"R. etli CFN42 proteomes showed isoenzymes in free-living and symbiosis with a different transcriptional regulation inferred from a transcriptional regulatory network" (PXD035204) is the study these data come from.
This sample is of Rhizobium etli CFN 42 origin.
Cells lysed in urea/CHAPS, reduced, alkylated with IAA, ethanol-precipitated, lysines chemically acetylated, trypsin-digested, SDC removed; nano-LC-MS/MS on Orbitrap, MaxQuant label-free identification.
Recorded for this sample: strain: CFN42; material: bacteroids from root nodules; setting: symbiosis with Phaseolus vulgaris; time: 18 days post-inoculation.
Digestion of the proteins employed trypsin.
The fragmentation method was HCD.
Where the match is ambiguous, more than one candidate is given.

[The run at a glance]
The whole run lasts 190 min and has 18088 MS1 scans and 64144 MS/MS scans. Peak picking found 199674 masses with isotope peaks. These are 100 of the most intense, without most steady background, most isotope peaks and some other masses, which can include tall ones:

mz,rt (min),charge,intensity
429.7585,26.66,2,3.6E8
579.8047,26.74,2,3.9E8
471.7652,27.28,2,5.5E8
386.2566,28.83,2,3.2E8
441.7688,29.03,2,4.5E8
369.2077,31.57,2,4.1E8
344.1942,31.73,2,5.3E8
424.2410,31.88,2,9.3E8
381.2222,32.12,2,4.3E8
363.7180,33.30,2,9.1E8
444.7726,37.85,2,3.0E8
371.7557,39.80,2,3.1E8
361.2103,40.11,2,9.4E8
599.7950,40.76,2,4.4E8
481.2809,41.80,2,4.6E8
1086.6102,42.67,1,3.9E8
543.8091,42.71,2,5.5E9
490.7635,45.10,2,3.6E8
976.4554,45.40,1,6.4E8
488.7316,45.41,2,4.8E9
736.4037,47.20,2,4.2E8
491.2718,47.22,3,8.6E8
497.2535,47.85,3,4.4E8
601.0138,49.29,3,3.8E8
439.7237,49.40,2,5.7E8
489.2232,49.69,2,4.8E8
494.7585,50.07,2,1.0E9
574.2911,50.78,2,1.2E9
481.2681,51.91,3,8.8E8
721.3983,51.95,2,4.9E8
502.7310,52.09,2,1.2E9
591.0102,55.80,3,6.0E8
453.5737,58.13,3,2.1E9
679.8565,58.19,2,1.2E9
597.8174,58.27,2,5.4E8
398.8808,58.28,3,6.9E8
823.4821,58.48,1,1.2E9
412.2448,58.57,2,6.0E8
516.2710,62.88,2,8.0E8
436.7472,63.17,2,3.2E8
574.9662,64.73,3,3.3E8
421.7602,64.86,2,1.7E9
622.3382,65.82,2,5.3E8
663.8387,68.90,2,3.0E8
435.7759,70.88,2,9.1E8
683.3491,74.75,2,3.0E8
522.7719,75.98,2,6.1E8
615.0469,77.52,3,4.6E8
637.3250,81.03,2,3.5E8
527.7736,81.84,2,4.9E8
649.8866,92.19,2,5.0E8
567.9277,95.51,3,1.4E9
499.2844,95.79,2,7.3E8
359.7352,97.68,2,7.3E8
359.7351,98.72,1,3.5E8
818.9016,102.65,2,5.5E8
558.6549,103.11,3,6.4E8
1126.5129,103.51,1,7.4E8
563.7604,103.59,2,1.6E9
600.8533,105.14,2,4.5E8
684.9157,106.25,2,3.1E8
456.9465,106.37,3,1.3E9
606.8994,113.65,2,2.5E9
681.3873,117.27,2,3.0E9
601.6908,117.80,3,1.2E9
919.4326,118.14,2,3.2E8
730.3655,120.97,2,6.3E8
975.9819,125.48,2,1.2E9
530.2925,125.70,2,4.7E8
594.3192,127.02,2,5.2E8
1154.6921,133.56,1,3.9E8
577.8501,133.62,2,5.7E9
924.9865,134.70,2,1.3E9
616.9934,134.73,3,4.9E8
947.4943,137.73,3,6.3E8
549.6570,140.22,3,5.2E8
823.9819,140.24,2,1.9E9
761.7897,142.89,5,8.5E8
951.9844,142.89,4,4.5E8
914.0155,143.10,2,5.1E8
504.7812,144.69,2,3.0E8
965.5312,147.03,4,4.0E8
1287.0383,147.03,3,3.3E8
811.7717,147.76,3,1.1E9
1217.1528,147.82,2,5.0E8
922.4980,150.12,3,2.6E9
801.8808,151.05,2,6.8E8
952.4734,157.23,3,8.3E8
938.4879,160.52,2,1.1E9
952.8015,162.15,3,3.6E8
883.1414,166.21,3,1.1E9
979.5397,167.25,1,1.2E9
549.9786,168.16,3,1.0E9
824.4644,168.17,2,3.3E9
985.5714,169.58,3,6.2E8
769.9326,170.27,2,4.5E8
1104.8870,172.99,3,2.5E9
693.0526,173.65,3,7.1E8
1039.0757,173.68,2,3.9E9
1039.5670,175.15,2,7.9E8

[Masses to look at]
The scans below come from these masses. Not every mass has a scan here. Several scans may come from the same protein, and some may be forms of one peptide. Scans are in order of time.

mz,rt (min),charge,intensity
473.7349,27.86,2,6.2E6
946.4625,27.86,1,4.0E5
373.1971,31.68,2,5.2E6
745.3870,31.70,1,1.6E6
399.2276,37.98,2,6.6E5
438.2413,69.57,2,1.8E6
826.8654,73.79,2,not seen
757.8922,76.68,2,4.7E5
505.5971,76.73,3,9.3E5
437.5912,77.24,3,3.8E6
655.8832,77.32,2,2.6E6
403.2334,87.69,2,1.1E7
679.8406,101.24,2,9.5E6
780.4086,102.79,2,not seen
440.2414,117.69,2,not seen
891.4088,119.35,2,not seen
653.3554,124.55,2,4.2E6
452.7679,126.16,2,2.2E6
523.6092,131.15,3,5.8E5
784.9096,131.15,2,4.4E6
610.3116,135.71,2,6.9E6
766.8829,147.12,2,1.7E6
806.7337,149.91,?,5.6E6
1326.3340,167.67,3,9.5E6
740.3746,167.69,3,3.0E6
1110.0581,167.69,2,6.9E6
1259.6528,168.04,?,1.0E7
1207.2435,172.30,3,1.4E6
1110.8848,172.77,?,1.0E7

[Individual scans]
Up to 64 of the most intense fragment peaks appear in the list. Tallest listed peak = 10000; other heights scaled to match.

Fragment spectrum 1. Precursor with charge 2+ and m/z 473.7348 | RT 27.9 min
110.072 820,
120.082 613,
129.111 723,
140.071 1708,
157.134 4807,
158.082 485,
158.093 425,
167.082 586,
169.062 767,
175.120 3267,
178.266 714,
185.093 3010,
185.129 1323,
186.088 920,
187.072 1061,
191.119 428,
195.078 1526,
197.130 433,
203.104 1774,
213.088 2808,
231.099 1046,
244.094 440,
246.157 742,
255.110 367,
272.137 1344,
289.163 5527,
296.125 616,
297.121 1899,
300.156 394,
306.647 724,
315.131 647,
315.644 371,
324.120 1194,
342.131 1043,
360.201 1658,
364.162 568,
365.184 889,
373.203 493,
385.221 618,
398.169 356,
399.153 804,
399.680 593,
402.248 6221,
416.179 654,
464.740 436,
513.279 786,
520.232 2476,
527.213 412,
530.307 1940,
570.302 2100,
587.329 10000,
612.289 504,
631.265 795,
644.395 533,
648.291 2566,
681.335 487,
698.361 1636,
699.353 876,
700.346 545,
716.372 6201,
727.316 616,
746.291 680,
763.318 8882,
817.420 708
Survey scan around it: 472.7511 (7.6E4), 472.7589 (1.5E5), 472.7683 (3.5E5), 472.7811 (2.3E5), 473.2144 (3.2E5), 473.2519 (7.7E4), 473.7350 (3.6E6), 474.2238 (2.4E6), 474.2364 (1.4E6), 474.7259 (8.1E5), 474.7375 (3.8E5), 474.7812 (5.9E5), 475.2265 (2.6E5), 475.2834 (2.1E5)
Matched peaks:
  158.093 y1-NH3
  169.062 EG-H2O internal
  175.120 y1
  186.088 GQ internal
  187.072 EG internal
  203.104 a2
  213.088 b2-H2O
  231.099 b2
  272.137 y2-NH3
  289.163 y2
  297.121 EGQ-H2O internal
  315.131 EGQ internal
  342.131 b3-H2O
  385.221 y3-NH3
  399.153 b4-H2O
  402.248 y3
  416.179 TEGQ internal
  513.279 y4-NH3
  527.213 b5-H2O
  530.307 y4
  570.302 y5-NH3
  587.329 y5
  698.361 y6-H2O
  716.372 y6
  817.420 y7
Peptide: ETEGQINR
Confidence: high
Could also be: none found
From: Hypothetical conserved protein (RHE_PF00058, Q2JZN4)
Probably co-isolated: ALDQC[Carbamidomethyl]GQR/2 at m/z 474.22, with b2 185.129, b3 300.156, y3 360.201, y4 520.232, y5 648.291, y6 763.318

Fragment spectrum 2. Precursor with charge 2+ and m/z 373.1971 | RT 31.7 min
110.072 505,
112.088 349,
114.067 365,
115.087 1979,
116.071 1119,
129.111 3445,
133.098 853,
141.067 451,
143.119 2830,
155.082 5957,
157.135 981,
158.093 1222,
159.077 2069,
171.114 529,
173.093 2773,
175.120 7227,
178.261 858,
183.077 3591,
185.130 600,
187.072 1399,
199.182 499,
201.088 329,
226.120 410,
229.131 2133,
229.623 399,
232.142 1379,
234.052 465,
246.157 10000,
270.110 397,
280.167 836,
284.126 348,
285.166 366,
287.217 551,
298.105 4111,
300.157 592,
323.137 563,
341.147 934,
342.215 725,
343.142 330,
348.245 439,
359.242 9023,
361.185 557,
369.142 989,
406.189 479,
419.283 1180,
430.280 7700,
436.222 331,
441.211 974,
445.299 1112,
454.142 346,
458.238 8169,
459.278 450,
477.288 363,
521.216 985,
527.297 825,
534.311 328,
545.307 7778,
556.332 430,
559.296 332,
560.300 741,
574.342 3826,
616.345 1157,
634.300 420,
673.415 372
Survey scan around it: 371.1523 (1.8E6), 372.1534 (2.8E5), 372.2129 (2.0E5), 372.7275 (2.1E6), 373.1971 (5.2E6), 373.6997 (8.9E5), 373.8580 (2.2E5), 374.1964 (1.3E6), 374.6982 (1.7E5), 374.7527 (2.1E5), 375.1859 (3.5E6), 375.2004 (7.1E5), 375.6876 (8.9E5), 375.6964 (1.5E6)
Matched peaks:
  112.088 immonium R-NH3
  157.135 AL-CO internal
  158.093 y1-NH3
  159.077 AD-CO internal
  173.093 a2
  175.120 y1
  183.077 b2-H2O
  185.130 AL internal
  187.072 AD internal
  201.088 b2
  229.131 y2-NH3
  246.157 y2
  298.105 b3-H2O
  300.157 DAL internal
  342.215 y3-NH3
  359.242 y3
  369.142 b4-H2O
  430.280 y4
  527.297 y5-H2O
  545.307 y5
  616.345 y6
Peptide: EADALAR
Confidence: high
Could also be: none found
From: rRNA methylase protein, TrmH family (spoU, Q2KD71)

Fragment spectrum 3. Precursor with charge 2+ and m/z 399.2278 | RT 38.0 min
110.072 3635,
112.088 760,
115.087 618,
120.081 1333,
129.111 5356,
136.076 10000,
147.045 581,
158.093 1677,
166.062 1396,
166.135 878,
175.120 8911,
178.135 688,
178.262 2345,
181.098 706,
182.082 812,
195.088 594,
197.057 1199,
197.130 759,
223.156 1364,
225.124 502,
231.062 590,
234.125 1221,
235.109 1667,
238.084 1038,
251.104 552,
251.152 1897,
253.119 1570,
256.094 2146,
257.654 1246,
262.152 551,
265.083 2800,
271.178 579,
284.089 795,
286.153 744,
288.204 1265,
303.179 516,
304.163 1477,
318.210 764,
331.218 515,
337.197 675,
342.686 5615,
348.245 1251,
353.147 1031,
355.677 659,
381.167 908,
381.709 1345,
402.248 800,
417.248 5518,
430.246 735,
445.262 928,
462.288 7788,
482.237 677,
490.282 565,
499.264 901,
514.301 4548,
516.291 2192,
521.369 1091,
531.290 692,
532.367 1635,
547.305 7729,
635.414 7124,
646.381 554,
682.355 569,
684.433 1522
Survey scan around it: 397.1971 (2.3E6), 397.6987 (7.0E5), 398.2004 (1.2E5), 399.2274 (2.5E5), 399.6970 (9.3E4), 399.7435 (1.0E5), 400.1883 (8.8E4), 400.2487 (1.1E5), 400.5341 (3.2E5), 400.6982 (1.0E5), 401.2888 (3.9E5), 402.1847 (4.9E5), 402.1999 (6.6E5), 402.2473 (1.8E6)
Matched peaks:
  110.072 immonium H
  112.088 immonium R-NH3
  158.093 y1-NH3
  175.120 y1
  223.156 a2
  251.152 b2
  271.178 y2-NH3
  288.204 y2
  342.686 y6 2+
  490.282 y4
  547.305 y5
Peptide: LHGMAIR
Confidence: high
Could also be: none found
From: Galactosyltransferase protein (lpcA, Q2K5X3)

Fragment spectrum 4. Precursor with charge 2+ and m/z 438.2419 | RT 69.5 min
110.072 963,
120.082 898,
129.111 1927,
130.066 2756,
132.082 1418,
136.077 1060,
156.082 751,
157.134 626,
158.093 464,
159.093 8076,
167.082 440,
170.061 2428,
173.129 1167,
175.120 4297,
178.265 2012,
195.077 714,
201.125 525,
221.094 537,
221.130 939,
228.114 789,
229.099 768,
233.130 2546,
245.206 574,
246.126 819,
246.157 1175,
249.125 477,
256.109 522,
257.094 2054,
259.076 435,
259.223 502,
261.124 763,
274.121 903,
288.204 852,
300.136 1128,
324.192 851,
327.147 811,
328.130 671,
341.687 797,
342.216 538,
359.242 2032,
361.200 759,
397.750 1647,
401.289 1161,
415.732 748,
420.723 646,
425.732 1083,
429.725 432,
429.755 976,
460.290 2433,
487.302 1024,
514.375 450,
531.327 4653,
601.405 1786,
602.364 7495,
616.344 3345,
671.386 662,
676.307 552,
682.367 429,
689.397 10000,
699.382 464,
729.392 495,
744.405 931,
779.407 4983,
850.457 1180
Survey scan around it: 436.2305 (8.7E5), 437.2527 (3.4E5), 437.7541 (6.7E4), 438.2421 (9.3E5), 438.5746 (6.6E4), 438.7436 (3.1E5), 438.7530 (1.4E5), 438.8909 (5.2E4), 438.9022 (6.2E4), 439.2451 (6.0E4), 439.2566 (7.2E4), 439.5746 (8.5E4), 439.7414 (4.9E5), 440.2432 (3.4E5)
Matched peaks:
  158.093 y1-NH3
  159.093 immonium W
  175.120 y1
  246.126 a2
  246.157 y2
  256.109 b2-H2O
  274.121 b2
  327.147 b3-H2O
  342.216 y3-NH3
  359.242 y3
  429.725 prec-NH3 2+
  460.290 y4
  531.327 y5
  602.364 y6
  671.386 y7-H2O
  689.397 y7
Peptide: WSAATLAR
Confidence: high
Could also be: none found
From: Galactosyltransferase protein (lpcA, Q2K5X3)

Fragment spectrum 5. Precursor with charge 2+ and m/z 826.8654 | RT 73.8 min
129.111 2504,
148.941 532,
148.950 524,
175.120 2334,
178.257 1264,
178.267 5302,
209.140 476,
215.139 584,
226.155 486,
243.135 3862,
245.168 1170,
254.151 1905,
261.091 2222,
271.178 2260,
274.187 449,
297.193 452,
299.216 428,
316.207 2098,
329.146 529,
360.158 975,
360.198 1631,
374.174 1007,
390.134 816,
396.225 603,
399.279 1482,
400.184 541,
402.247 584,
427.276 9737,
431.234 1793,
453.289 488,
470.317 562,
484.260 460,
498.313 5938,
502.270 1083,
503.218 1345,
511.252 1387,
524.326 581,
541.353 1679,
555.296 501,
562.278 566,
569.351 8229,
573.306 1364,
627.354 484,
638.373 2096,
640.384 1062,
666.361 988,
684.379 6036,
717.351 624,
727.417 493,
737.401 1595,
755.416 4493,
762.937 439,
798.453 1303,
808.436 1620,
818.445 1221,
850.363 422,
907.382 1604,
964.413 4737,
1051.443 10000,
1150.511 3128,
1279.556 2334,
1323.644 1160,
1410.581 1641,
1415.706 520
Matched peaks:
  175.120 y1
  215.139 a2
  243.135 b2
  274.187 y2
  360.158 MEV internal
  374.174 b3
  390.134 EME internal
  402.247 y4
  503.218 b4
  562.278 y5
  850.363 y7
  907.382 y8
  964.413 y9
  1051.443 y10
  1150.511 y11
  1279.556 y12
  1410.581 y13
Peptide: IEMEVSGGC[Carbamidomethyl]QC[Carbamidomethyl]GAVR
Confidence: high
Could also be: none found
From: Hypothetical conserved protein (RHE_PE00047, Q2K040)

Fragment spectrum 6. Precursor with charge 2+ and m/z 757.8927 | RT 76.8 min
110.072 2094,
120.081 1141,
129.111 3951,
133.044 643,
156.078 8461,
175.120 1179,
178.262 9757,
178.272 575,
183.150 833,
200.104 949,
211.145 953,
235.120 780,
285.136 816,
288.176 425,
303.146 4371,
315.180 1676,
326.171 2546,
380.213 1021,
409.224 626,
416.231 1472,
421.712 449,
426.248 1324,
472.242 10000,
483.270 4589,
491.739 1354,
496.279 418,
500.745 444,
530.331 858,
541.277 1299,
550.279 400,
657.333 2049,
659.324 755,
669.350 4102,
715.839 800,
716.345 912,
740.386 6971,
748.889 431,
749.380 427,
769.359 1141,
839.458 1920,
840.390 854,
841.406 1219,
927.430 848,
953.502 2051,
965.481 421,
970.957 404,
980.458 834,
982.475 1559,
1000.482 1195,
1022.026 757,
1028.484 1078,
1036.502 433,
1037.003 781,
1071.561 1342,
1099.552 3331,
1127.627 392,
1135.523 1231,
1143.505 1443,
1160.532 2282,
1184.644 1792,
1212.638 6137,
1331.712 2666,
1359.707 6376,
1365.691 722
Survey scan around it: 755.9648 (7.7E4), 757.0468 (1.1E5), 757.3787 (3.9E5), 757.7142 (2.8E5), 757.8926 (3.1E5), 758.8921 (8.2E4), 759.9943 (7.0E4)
Matched peaks:
  110.072 immonium H
  120.081 immonium F
  156.078 y1
  285.136 y2-H2O
  303.146 y2
  416.231 y3
  421.712 b9 2+
  491.739 b11-H2O 2+
  500.745 b11 2+
  541.277 b12-H2O 2+
  550.279 b12 2+
  657.333 b7
  748.889 prec-H2O 2+
  749.380 prec-NH3 2+
  982.475 b11-H2O
  1000.482 b11
  1071.561 a12
  1099.552 b12
  1184.644 a13
  1212.638 b13
  1331.712 a14
  1359.707 b14
Peptide: RAVGASDQGASVLFH
Confidence: fairly high
Could also be: none found
From: Phosphogluconate dehydratase (edd, Q2KCB8)

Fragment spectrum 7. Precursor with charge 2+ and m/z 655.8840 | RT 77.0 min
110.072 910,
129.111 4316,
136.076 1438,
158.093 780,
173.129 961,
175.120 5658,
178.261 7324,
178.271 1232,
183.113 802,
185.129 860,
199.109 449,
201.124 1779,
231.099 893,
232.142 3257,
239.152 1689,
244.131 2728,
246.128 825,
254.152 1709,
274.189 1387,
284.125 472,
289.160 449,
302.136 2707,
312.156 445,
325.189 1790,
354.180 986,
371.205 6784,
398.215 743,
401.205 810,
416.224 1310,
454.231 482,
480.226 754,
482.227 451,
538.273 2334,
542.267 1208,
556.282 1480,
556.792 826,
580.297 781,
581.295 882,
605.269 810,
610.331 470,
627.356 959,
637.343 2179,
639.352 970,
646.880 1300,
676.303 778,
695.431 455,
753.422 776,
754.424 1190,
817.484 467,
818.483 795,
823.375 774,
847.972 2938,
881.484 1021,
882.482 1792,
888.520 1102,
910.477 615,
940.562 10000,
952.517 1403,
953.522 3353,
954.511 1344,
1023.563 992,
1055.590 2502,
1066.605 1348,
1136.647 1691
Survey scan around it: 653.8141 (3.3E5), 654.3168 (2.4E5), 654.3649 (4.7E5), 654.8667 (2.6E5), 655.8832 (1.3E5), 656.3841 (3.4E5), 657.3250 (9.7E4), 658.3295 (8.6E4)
Matched peaks:
  158.093 y1-NH3
  175.120 y1
  239.152 b2-NH3
  354.180 b3-NH3
  371.205 b3
  646.880 prec-H2O 2+
  882.482 a9
  910.477 b9
  940.562 y9
  1023.563 b10
  1055.590 y10
  1136.647 b11
Peptide: VRDPGNLGTIIR
Confidence: fairly high
Could also be: none found
From: rRNA methylase protein, TrmH family (spoU, Q2KD71)

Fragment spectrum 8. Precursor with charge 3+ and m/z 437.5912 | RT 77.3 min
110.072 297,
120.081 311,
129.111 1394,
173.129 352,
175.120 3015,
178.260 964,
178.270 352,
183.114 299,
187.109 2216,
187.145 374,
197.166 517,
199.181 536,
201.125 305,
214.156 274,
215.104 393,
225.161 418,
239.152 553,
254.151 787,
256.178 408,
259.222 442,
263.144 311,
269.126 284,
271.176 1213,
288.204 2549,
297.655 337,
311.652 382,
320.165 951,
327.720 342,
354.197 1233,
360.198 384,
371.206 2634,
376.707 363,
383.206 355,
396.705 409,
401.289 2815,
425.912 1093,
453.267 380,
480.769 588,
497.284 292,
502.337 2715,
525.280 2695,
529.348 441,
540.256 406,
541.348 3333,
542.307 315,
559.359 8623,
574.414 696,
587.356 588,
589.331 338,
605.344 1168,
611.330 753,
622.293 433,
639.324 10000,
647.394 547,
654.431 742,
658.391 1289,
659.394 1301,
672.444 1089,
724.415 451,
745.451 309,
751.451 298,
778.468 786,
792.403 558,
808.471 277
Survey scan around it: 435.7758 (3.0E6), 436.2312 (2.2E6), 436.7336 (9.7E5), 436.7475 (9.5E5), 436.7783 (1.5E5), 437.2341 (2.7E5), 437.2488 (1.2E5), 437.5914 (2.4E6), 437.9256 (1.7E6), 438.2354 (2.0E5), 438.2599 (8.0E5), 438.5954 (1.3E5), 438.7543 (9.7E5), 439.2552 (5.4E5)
Matched peaks:
  175.120 y1
  239.152 b2-NH3
  256.178 b2
  263.144 b5 2+
  269.126 PGN internal
  271.176 y2-NH3
  288.204 y2
  311.652 b6-NH3 2+
  320.165 b6 2+
  327.720 y6-H2O 2+
  371.206 b3
  376.707 b7 2+
  396.705 b8-NH3 2+
  401.289 y3
  497.284 a5
  502.337 y4
  525.280 b5
  541.348 y5-H2O
  559.359 y5
  611.330 a6
  622.293 b6-NH3
  639.324 b6
  654.431 y6-H2O
  672.444 y6
  792.403 b8-NH3
Peptide: VRDPGNLGTIIR
Confidence: high
Could also be: none found
From: rRNA methylase protein, TrmH family (spoU, Q2KD71)

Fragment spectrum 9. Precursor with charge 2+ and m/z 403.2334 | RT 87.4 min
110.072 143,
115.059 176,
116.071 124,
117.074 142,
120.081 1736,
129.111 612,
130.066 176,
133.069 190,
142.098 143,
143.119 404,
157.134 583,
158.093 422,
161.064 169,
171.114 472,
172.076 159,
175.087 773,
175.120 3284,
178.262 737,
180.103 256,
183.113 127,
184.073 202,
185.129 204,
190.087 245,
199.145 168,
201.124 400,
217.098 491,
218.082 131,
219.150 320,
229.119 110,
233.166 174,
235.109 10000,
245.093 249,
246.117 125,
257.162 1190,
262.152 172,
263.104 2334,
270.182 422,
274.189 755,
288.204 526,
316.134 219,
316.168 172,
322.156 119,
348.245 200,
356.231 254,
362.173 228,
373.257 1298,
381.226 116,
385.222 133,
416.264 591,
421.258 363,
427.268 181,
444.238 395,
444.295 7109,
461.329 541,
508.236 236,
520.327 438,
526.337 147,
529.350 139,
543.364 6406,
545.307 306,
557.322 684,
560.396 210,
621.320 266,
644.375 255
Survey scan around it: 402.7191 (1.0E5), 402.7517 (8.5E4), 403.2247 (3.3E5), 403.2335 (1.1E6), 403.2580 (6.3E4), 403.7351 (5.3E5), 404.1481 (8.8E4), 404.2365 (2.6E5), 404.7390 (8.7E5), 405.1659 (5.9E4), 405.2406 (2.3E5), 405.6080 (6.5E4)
Matched peaks:
  120.081 immonium F
  143.119 VA-CO internal
  158.093 y1-NH3
  171.114 VA internal
  175.120 y1
  199.145 VV internal
  235.109 a2
  245.093 b2-H2O
  257.162 y2-NH3
  263.104 b2
  270.182 VAV internal
  274.189 y2
  356.231 y3-NH3
  362.173 b3
  373.257 y3
  427.268 y4-NH3
  444.295 y4
  526.337 y5-NH3
  543.364 y5
Peptide: DFVAVVR
Confidence: high
Could also be: none found
From: Phosphogluconate dehydratase (edd, Q2KCB8)

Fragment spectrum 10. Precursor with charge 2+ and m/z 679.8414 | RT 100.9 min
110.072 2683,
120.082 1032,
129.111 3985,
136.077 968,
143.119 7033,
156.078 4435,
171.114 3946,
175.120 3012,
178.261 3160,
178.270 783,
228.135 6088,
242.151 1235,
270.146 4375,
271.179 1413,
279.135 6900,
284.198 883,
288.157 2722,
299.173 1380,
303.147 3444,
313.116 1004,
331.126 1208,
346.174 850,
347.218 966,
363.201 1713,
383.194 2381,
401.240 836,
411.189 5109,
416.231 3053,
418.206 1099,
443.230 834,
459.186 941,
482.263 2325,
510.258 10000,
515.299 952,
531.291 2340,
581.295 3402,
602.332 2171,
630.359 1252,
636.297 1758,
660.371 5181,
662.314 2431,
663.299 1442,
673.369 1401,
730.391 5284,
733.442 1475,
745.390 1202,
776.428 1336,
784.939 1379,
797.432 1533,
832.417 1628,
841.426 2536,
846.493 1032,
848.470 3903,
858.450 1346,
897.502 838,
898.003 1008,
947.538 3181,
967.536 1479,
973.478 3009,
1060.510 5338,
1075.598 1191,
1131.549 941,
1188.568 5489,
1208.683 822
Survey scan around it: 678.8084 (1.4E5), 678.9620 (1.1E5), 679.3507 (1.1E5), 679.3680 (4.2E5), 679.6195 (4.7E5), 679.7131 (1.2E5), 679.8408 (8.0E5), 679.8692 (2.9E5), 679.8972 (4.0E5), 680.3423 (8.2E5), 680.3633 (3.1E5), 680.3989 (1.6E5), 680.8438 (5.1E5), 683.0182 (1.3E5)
Relative to scan 6, the neutral mass is about 156.10 Da lighter. Shared peaks include that scan's y1, y2 and y3.
Matched peaks:
  110.072 immonium H
  120.082 immonium F
  143.119 a2
  156.078 y1
  171.114 b2
  228.135 b3
  271.179 a4
  299.173 b4
  303.147 y2
  313.116 SDQ-H2O internal
  331.126 SDQ internal
  416.231 y3
  515.299 y4
  602.332 y5
  673.369 y6
  730.391 y7
  841.426 y8-NH3
  858.450 y8
  973.478 y9
  1060.510 y10
  1131.549 y11
  1188.568 y12
Peptide: AVGASDQGASVLFH
Confidence: high
Could also be: none found
From: Phosphogluconate dehydratase (edd, Q2KCB8)

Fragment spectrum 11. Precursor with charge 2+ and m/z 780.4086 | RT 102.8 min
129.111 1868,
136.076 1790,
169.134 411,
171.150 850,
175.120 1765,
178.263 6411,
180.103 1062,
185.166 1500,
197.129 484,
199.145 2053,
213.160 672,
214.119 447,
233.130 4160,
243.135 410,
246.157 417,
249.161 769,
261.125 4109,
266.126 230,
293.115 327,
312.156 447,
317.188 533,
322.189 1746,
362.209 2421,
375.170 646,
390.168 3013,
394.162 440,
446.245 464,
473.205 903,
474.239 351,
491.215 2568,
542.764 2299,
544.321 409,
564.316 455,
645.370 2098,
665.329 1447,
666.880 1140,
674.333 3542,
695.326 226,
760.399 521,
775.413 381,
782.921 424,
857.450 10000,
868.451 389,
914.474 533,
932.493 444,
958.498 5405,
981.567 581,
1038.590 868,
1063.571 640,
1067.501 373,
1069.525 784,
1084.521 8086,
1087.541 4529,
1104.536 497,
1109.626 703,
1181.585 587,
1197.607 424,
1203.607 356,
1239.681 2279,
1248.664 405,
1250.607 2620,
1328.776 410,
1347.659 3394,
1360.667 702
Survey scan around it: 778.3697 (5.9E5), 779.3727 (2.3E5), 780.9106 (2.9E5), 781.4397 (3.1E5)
Matched peaks:
  136.076 immonium Y
  175.120 y1
  185.166 a2
  213.160 b2
  233.130 PY-CO internal
  246.157 y2
  261.125 PY internal
  293.115 YE internal
  390.168 PYE internal
  394.162 YET internal
  491.215 PYET internal
  544.321 y5
  645.370 y6
  665.329 y12-H2O 2+
  674.333 y12 2+
  760.399 y7
  857.450 y8
  958.498 y9
  1069.525 y10-H2O
  1087.541 y10
  1250.607 y11
  1347.659 y12
Peptide: VLPYETPDTGLQAR
Confidence: high
Could also be: none found
From: Galactosyltransferase protein (lpcA, Q2K5X3)
Probably co-isolated: VVYIPGNHDEFLR/2 at m/z 779.91, with b2 199.145, b3 362.209, y4 564.316, y9 1084.521, y10 1197.607, y11 1360.667

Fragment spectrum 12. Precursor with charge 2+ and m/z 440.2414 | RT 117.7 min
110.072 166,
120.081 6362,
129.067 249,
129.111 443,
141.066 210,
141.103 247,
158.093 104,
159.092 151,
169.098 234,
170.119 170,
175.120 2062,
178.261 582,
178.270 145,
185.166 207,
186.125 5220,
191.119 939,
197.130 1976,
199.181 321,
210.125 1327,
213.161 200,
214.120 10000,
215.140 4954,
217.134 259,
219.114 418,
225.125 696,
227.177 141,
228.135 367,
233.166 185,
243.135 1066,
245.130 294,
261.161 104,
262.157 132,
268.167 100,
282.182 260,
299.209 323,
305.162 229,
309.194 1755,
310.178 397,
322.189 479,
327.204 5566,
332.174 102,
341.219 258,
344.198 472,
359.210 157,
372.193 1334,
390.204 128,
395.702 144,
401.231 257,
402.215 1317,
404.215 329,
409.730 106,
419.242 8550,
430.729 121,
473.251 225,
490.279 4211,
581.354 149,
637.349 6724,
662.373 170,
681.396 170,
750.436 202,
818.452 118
Matched peaks:
  120.081 immonium F
  141.103 AP-CO internal
  158.093 y1-NH3
  169.098 AP internal
  175.120 y1
  191.119 FA-CO internal
  215.140 a2
  217.134 PF-CO internal
  219.114 FA internal
  225.125 b2-H2O
  233.166 LF-CO internal
  243.135 b2
  245.130 PF internal
  261.161 LF internal
  305.162 y2-NH3
  322.189 y2
  372.193 b3-H2O
  390.204 b3
  401.231 y3-H2O
  402.215 y3-NH3
  419.242 y3
  473.251 y4-NH3
  490.279 y4
  637.349 y5
  750.436 y6
Peptide: ELFAPFR
Confidence: high
Could also be: none found
From: Phosphogluconate dehydratase (edd, Q2KCB8)

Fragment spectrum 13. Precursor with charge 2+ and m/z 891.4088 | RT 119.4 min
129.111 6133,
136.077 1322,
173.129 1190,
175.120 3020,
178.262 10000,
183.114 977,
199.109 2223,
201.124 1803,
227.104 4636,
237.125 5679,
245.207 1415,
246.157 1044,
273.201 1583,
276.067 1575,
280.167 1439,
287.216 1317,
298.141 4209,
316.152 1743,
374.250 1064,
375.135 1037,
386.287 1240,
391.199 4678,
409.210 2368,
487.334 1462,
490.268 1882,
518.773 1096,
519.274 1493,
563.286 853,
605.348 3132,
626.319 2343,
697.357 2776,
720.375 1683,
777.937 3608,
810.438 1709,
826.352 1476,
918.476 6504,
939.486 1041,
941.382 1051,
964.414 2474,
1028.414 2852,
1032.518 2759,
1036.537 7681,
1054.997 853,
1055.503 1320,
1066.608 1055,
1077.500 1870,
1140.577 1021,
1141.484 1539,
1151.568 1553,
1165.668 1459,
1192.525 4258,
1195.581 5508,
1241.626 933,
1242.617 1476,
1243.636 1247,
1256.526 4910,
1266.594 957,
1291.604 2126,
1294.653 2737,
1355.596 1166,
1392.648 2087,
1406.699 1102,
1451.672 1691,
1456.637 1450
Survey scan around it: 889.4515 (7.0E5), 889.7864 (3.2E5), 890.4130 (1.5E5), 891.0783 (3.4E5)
Matched peaks:
  175.120 y1
  199.109 a2
  227.104 b2
  409.210 b4-H2O
  826.352 y7
  941.382 y8
  964.414 y9-CH4SO
  1028.414 y9
  1077.500 y10-CH4SO
  1192.525 y11-CH4SO
  1256.526 y11
  1291.604 y12-CH4SO
  1355.596 y12
  1392.648 y13-CH4SO
  1456.637 y13
Peptide: EPVTVDLSDNEFGM[Oxidation]GR
Confidence: high
Could also be: none found
From: Phosphogluconate dehydratase (edd, Q2KCB8)

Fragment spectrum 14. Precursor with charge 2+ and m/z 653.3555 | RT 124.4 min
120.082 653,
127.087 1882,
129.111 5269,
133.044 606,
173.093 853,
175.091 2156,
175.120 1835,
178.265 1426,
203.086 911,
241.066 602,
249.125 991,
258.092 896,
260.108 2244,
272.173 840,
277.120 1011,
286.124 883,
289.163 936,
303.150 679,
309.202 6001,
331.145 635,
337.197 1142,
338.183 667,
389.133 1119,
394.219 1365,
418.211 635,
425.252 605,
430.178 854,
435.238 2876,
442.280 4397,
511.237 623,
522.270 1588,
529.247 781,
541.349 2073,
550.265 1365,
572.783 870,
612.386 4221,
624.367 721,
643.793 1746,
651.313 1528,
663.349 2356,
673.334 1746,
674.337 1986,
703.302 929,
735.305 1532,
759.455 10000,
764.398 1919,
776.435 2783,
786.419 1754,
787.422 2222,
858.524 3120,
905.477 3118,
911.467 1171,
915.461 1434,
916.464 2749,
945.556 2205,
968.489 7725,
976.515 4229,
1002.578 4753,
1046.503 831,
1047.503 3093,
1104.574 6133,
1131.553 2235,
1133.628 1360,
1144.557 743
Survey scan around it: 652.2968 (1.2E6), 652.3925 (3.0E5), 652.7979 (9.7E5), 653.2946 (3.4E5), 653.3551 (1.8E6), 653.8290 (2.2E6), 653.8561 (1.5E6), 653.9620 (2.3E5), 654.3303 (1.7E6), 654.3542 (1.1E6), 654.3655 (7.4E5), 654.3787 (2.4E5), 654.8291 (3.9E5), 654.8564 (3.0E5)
Matched peaks:
  120.082 immonium F
  173.093 b2
  175.120 y1
  286.124 b3-H2O
  425.252 y4-NH3
  430.178 b5-H2O
  442.280 y4
  529.247 b6-H2O
  541.349 y5
  612.386 y6
  759.455 y7
  858.524 y8
  945.556 y9
  1002.578 y10
  1133.628 y11
Peptide: ATMGSVFAVPVAR
Confidence: high
Could also be: none found
From: rRNA methylase protein, TrmH family (spoU, Q2KD71)
Probably co-isolated: AMGAAELLDYPR/2 at m/z 653.83, with b2 203.086, b3 260.108, y2 272.173, b4 331.145, y3 435.238, y4 550.265, y5 663.349, y6 776.435, y7 905.477, y8 976.515, y10 1104.574

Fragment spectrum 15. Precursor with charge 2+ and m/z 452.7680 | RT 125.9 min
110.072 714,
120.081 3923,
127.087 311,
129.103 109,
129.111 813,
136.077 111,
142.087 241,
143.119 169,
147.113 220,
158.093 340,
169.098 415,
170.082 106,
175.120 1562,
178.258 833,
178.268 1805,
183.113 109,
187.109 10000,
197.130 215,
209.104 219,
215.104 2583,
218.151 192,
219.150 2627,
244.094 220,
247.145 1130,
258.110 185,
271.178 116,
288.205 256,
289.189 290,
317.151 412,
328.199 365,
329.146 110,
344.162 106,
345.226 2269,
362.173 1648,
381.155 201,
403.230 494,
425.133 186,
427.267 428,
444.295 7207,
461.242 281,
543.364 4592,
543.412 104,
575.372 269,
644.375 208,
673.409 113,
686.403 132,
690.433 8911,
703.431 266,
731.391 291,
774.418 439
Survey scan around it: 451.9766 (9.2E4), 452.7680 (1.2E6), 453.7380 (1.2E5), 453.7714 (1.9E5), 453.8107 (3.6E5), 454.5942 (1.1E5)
Matched peaks:
  120.081 immonium F
  158.093 y1-NH3
  175.120 y1
  187.109 a2
  215.104 b2
  219.150 VF-CO internal
  247.145 VF internal
  271.178 y2-NH3
  288.205 y2
  328.199 y3-NH3
  344.162 b3-H2O
  345.226 y3
  362.173 b3
  427.267 y4-NH3
  444.295 y4
  461.242 b4
  543.364 y5
  673.409 y6-NH3
  690.433 y6
Peptide: DVFVVGLR
Confidence: high
Could also be: none found
From: Hypothetical conserved protein (RHE_PF00058, Q2JZN4)

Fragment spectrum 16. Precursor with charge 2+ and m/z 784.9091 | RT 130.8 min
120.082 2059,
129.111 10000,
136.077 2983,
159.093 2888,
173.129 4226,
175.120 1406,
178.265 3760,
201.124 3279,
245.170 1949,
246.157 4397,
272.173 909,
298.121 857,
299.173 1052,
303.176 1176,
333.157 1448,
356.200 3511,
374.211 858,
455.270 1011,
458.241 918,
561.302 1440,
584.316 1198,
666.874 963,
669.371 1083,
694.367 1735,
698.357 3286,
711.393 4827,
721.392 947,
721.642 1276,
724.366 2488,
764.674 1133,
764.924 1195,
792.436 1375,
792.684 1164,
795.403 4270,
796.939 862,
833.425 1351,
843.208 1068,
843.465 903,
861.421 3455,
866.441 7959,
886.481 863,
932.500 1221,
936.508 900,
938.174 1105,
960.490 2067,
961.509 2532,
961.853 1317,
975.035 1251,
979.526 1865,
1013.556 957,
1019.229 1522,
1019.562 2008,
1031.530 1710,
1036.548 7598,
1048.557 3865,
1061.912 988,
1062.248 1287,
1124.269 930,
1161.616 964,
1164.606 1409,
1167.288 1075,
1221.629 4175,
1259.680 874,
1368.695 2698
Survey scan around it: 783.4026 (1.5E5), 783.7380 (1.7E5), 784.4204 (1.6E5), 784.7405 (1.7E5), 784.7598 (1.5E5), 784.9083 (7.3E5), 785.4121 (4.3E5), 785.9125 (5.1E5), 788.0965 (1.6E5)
Matched peaks:
  120.082 immonium F
  136.077 immonium Y
  173.129 a2
  175.120 y1
  201.124 b2
  246.157 y2
  299.173 QGL internal
  333.157 FGQ internal
  561.302 y5
  724.366 y6
  795.403 y7
  866.441 y8
  961.509 y9-H2O
  979.526 y9
  1036.548 y10
  1164.606 y11
  1221.629 y12
  1368.695 y13
Peptide: TVFGQGLAAYTVDAR
Confidence: high
Could also be: none found
From: Phosphogluconate dehydratase (edd, Q2KCB8)

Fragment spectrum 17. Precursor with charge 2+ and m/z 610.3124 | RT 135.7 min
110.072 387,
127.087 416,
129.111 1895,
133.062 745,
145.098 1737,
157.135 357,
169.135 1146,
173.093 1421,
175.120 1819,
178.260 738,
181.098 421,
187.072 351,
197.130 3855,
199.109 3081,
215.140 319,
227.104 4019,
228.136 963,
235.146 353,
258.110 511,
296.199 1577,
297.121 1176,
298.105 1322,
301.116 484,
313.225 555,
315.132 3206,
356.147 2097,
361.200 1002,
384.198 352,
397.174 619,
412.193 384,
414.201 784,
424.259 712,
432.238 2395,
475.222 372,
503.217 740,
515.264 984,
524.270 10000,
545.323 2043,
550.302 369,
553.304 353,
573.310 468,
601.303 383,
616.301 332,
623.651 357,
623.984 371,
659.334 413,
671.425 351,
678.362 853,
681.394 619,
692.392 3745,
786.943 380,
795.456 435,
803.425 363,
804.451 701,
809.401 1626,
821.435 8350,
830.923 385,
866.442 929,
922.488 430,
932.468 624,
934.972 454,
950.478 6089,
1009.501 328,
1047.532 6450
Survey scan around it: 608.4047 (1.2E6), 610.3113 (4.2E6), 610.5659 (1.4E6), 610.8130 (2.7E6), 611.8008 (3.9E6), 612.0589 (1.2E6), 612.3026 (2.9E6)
Matched peaks:
  145.098 a2
  173.093 b2
  175.120 y1
  181.098 TP-H2O internal
  199.109 TP internal
  227.104 PE internal
  356.147 PEE internal
  361.200 y2
  432.238 y3
  503.217 PEEF internal
  515.264 y8-H2O 2+
  524.270 y8 2+
  545.323 y4
  601.303 prec-H2O 2+
  616.301 PEEFL internal
  692.392 y5
  803.425 y6-H2O
  821.435 y6
  932.468 y7-H2O
  950.478 y7
  1047.532 y8
Peptide: ATPEEFLAWR
Confidence: high
Could also be: none found
From: rRNA methylase protein, TrmH family (spoU, Q2KD71)

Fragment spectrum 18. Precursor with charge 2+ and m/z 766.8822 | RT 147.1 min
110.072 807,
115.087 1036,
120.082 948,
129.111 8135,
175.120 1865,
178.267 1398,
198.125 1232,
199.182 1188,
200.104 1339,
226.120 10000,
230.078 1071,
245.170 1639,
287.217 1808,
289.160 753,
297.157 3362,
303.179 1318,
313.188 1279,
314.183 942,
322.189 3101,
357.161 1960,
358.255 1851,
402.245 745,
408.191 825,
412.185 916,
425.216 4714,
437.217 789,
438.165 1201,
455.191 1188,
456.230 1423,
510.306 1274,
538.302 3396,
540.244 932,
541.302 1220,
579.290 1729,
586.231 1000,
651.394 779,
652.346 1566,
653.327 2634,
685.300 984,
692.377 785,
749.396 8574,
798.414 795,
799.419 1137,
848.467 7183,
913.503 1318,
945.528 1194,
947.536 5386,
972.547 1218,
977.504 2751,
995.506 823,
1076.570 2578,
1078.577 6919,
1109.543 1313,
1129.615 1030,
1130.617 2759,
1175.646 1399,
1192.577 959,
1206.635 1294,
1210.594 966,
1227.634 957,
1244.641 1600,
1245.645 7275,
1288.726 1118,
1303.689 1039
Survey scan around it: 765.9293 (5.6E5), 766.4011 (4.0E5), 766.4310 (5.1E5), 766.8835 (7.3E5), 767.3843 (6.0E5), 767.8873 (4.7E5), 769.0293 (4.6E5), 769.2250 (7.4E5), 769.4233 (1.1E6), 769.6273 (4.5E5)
Matched peaks:
  120.082 immonium F
  175.120 y1
  230.078 b2
  303.179 y2
  357.161 PQM internal
  438.165 b4-NH3
  455.191 b4
  456.230 PQMV internal
  579.290 y4
  586.231 b5
  652.346 y11 2+
  685.300 b6
  692.377 y5
  749.396 y6
  848.467 y7
  947.536 y8
  1078.577 y9
  1206.635 y10
  1303.689 y11
Peptide: DNPQMVVGIFEQR
Confidence: high
Could also be: none found
From: rRNA methylase protein, TrmH family (spoU, Q2KD71)

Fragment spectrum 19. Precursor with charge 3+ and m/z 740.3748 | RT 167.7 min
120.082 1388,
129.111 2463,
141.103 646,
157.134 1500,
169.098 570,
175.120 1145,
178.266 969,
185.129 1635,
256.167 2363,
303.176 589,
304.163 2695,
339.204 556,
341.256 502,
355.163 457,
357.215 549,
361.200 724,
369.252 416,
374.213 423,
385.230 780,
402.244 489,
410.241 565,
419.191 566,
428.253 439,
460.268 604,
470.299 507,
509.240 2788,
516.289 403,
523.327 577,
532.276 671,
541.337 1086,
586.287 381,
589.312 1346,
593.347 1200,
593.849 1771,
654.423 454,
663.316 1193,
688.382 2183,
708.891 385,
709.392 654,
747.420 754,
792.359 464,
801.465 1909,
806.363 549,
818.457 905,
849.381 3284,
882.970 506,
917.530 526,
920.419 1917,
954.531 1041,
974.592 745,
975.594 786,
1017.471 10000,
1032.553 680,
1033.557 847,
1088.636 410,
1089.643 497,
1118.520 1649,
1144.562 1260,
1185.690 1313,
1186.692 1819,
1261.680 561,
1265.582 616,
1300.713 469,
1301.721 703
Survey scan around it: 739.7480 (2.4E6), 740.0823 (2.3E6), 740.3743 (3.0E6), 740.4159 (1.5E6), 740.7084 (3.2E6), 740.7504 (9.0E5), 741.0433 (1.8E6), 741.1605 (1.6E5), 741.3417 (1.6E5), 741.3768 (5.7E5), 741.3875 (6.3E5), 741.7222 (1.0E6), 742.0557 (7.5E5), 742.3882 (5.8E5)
Matched peaks:
  120.082 immonium F
  141.103 PA-CO internal
  157.134 a2
  169.098 PA internal
  175.120 y1
  185.129 b2
  256.167 b3
  304.163 y2
  341.256 a4
  355.163 PAGE internal
  357.215 AITA internal
  369.252 b4
  419.191 y3
  470.299 b5
  509.240 y9 2+
  523.327 b6-H2O
  532.276 y4
  541.337 b6
  654.423 b7
  663.316 y5
  792.359 y6
  849.381 y7
  920.419 y8
  954.531 b10
  1017.471 y9
  1118.520 y10
  1265.582 y11
Peptide: ALAITALGNEFTPAGEMIDER
Confidence: high
Could also be: none found
From: Phosphogluconate dehydratase (edd, Q2KCB8)

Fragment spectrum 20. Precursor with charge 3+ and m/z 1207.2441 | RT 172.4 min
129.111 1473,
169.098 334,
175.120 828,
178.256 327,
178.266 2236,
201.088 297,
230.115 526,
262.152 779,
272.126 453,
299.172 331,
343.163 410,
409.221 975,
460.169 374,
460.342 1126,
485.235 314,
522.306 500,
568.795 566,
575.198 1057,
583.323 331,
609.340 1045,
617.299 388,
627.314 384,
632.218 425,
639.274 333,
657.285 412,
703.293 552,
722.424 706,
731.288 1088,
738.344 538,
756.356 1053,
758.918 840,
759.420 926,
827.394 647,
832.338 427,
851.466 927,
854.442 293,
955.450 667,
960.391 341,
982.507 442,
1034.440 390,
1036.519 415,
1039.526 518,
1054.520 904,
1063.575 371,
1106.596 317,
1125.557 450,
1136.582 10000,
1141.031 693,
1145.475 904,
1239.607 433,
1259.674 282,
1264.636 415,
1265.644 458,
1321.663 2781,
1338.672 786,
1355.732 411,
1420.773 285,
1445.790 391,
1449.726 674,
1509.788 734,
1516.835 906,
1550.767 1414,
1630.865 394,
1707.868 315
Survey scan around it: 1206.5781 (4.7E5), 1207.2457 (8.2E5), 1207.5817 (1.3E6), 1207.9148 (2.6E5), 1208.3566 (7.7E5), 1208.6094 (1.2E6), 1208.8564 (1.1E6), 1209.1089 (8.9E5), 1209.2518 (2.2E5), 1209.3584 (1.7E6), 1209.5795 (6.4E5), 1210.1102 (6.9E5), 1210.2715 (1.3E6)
Matched peaks:
  169.098 PA internal
  175.120 y1
  201.088 b2
  230.115 TQ internal
  262.152 y2
  272.126 b3
  299.172 VAQ internal
  343.163 b4
  409.221 y3
  460.169 PAMC[Carbamidomethyl] internal
  522.306 y4
  568.795 y10 2+
  575.198 PAMC[Carbamidomethyl]D internal
  609.340 y5
  632.218 PAMC[Carbamidomethyl]DG internal
  639.274 b8-H2O
  657.285 b8
  722.424 y6
  738.344 b9-H2O
  756.356 b9
  827.394 b10
  851.466 y7
  955.450 b11
  982.507 y8
  1036.519 b12-H2O
  1039.526 y9
  1054.520 b12
  1125.557 b13
  1136.582 y10
  1141.031 y21 2+
  1239.607 b15
  1264.636 y11
  1265.644 y11 13C
  1321.663 y12
  1338.672 b16
  1449.726 y13
  1550.767 y14
Peptide: EAAAEAGGVAQVAGGVPAMC[Carbamidomethyl]DGVTQGQPGMELSLFSR picked at isotope +1
Confidence: high
Could also be: none found
From: Phosphogluconate dehydratase (edd, Q2KCB8)

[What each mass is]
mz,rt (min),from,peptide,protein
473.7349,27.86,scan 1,ETEGQINR,Hypothetical conserved protein (Q2JZN4)
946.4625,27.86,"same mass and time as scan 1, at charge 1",ETEGQINR,Hypothetical conserved protein (Q2JZN4)
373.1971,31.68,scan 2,EADALAR,spoU
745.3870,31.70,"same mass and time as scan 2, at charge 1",EADALAR,spoU
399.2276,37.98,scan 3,LHGMAIR,lpcA
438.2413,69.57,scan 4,WSAATLAR,lpcA
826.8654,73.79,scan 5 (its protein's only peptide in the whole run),IEMEVSGGC[Carbamidomethyl]QC[Carbamidomethyl]GAVR,Hypothetical conserved protein (Q2K040) (rests on one peptide)
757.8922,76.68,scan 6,RAVGASDQGASVLFH,edd
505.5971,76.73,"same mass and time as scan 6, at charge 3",RAVGASDQGASVLFH,edd
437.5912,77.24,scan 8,VRDPGNLGTIIR,spoU
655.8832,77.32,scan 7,VRDPGNLGTIIR,spoU
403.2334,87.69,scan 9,DFVAVVR,edd
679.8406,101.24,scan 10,AVGASDQGASVLFH,edd
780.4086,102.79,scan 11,VLPYETPDTGLQAR,lpcA
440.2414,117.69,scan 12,ELFAPFR,edd
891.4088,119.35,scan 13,EPVTVDLSDNEFGM[Oxidation]GR,edd
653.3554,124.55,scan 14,ATMGSVFAVPVAR,spoU
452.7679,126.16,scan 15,DVFVVGLR,Hypothetical conserved protein (Q2JZN4)
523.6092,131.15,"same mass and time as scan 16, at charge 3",TVFGQGLAAYTVDAR,edd
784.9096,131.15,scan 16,TVFGQGLAAYTVDAR,edd
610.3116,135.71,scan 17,ATPEEFLAWR,spoU
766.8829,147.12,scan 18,DNPQMVVGIFEQR,spoU
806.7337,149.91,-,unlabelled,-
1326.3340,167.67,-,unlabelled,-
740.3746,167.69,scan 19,ALAITALGNEFTPAGEMIDER,edd
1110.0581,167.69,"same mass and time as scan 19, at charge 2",ALAITALGNEFTPAGEMIDER,edd
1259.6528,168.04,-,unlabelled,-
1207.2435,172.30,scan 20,EAAAEAGGVAQVAGGVPAMC[Carbamidomethyl]DGVTQGQPGMELSLFSR picked at isotope +1,edd
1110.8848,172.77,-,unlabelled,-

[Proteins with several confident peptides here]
- Scans 1 and 15: 2 peptides of Hypothetical conserved protein (RHE_PF00058, Q2JZN4). These scans cover residues 8-15 and 51-58 of its 170 residues.
- Scans 2, 7, 8, 14, 17 and 18: 5 peptides of rRNA methylase protein, TrmH family (spoU, Q2KD71). These scans cover residues 107-119, 140-151, 178-200 and 246-252 of its 286 residues.
- Scans 3, 4 and 11: 3 peptides of Galactosyltransferase protein (lpcA, Q2K5X3). These scans cover residues 89-109 and 112-119 of its 333 residues.
- Scans 6, 9, 10, 12, 13, 16, 19 and 20: 8 peptides of Phosphogluconate dehydratase (edd, Q2KCB8). These scans cover residues 95-131, 267-287, 374-388, 472-478 and 569-606 of its 606 residues.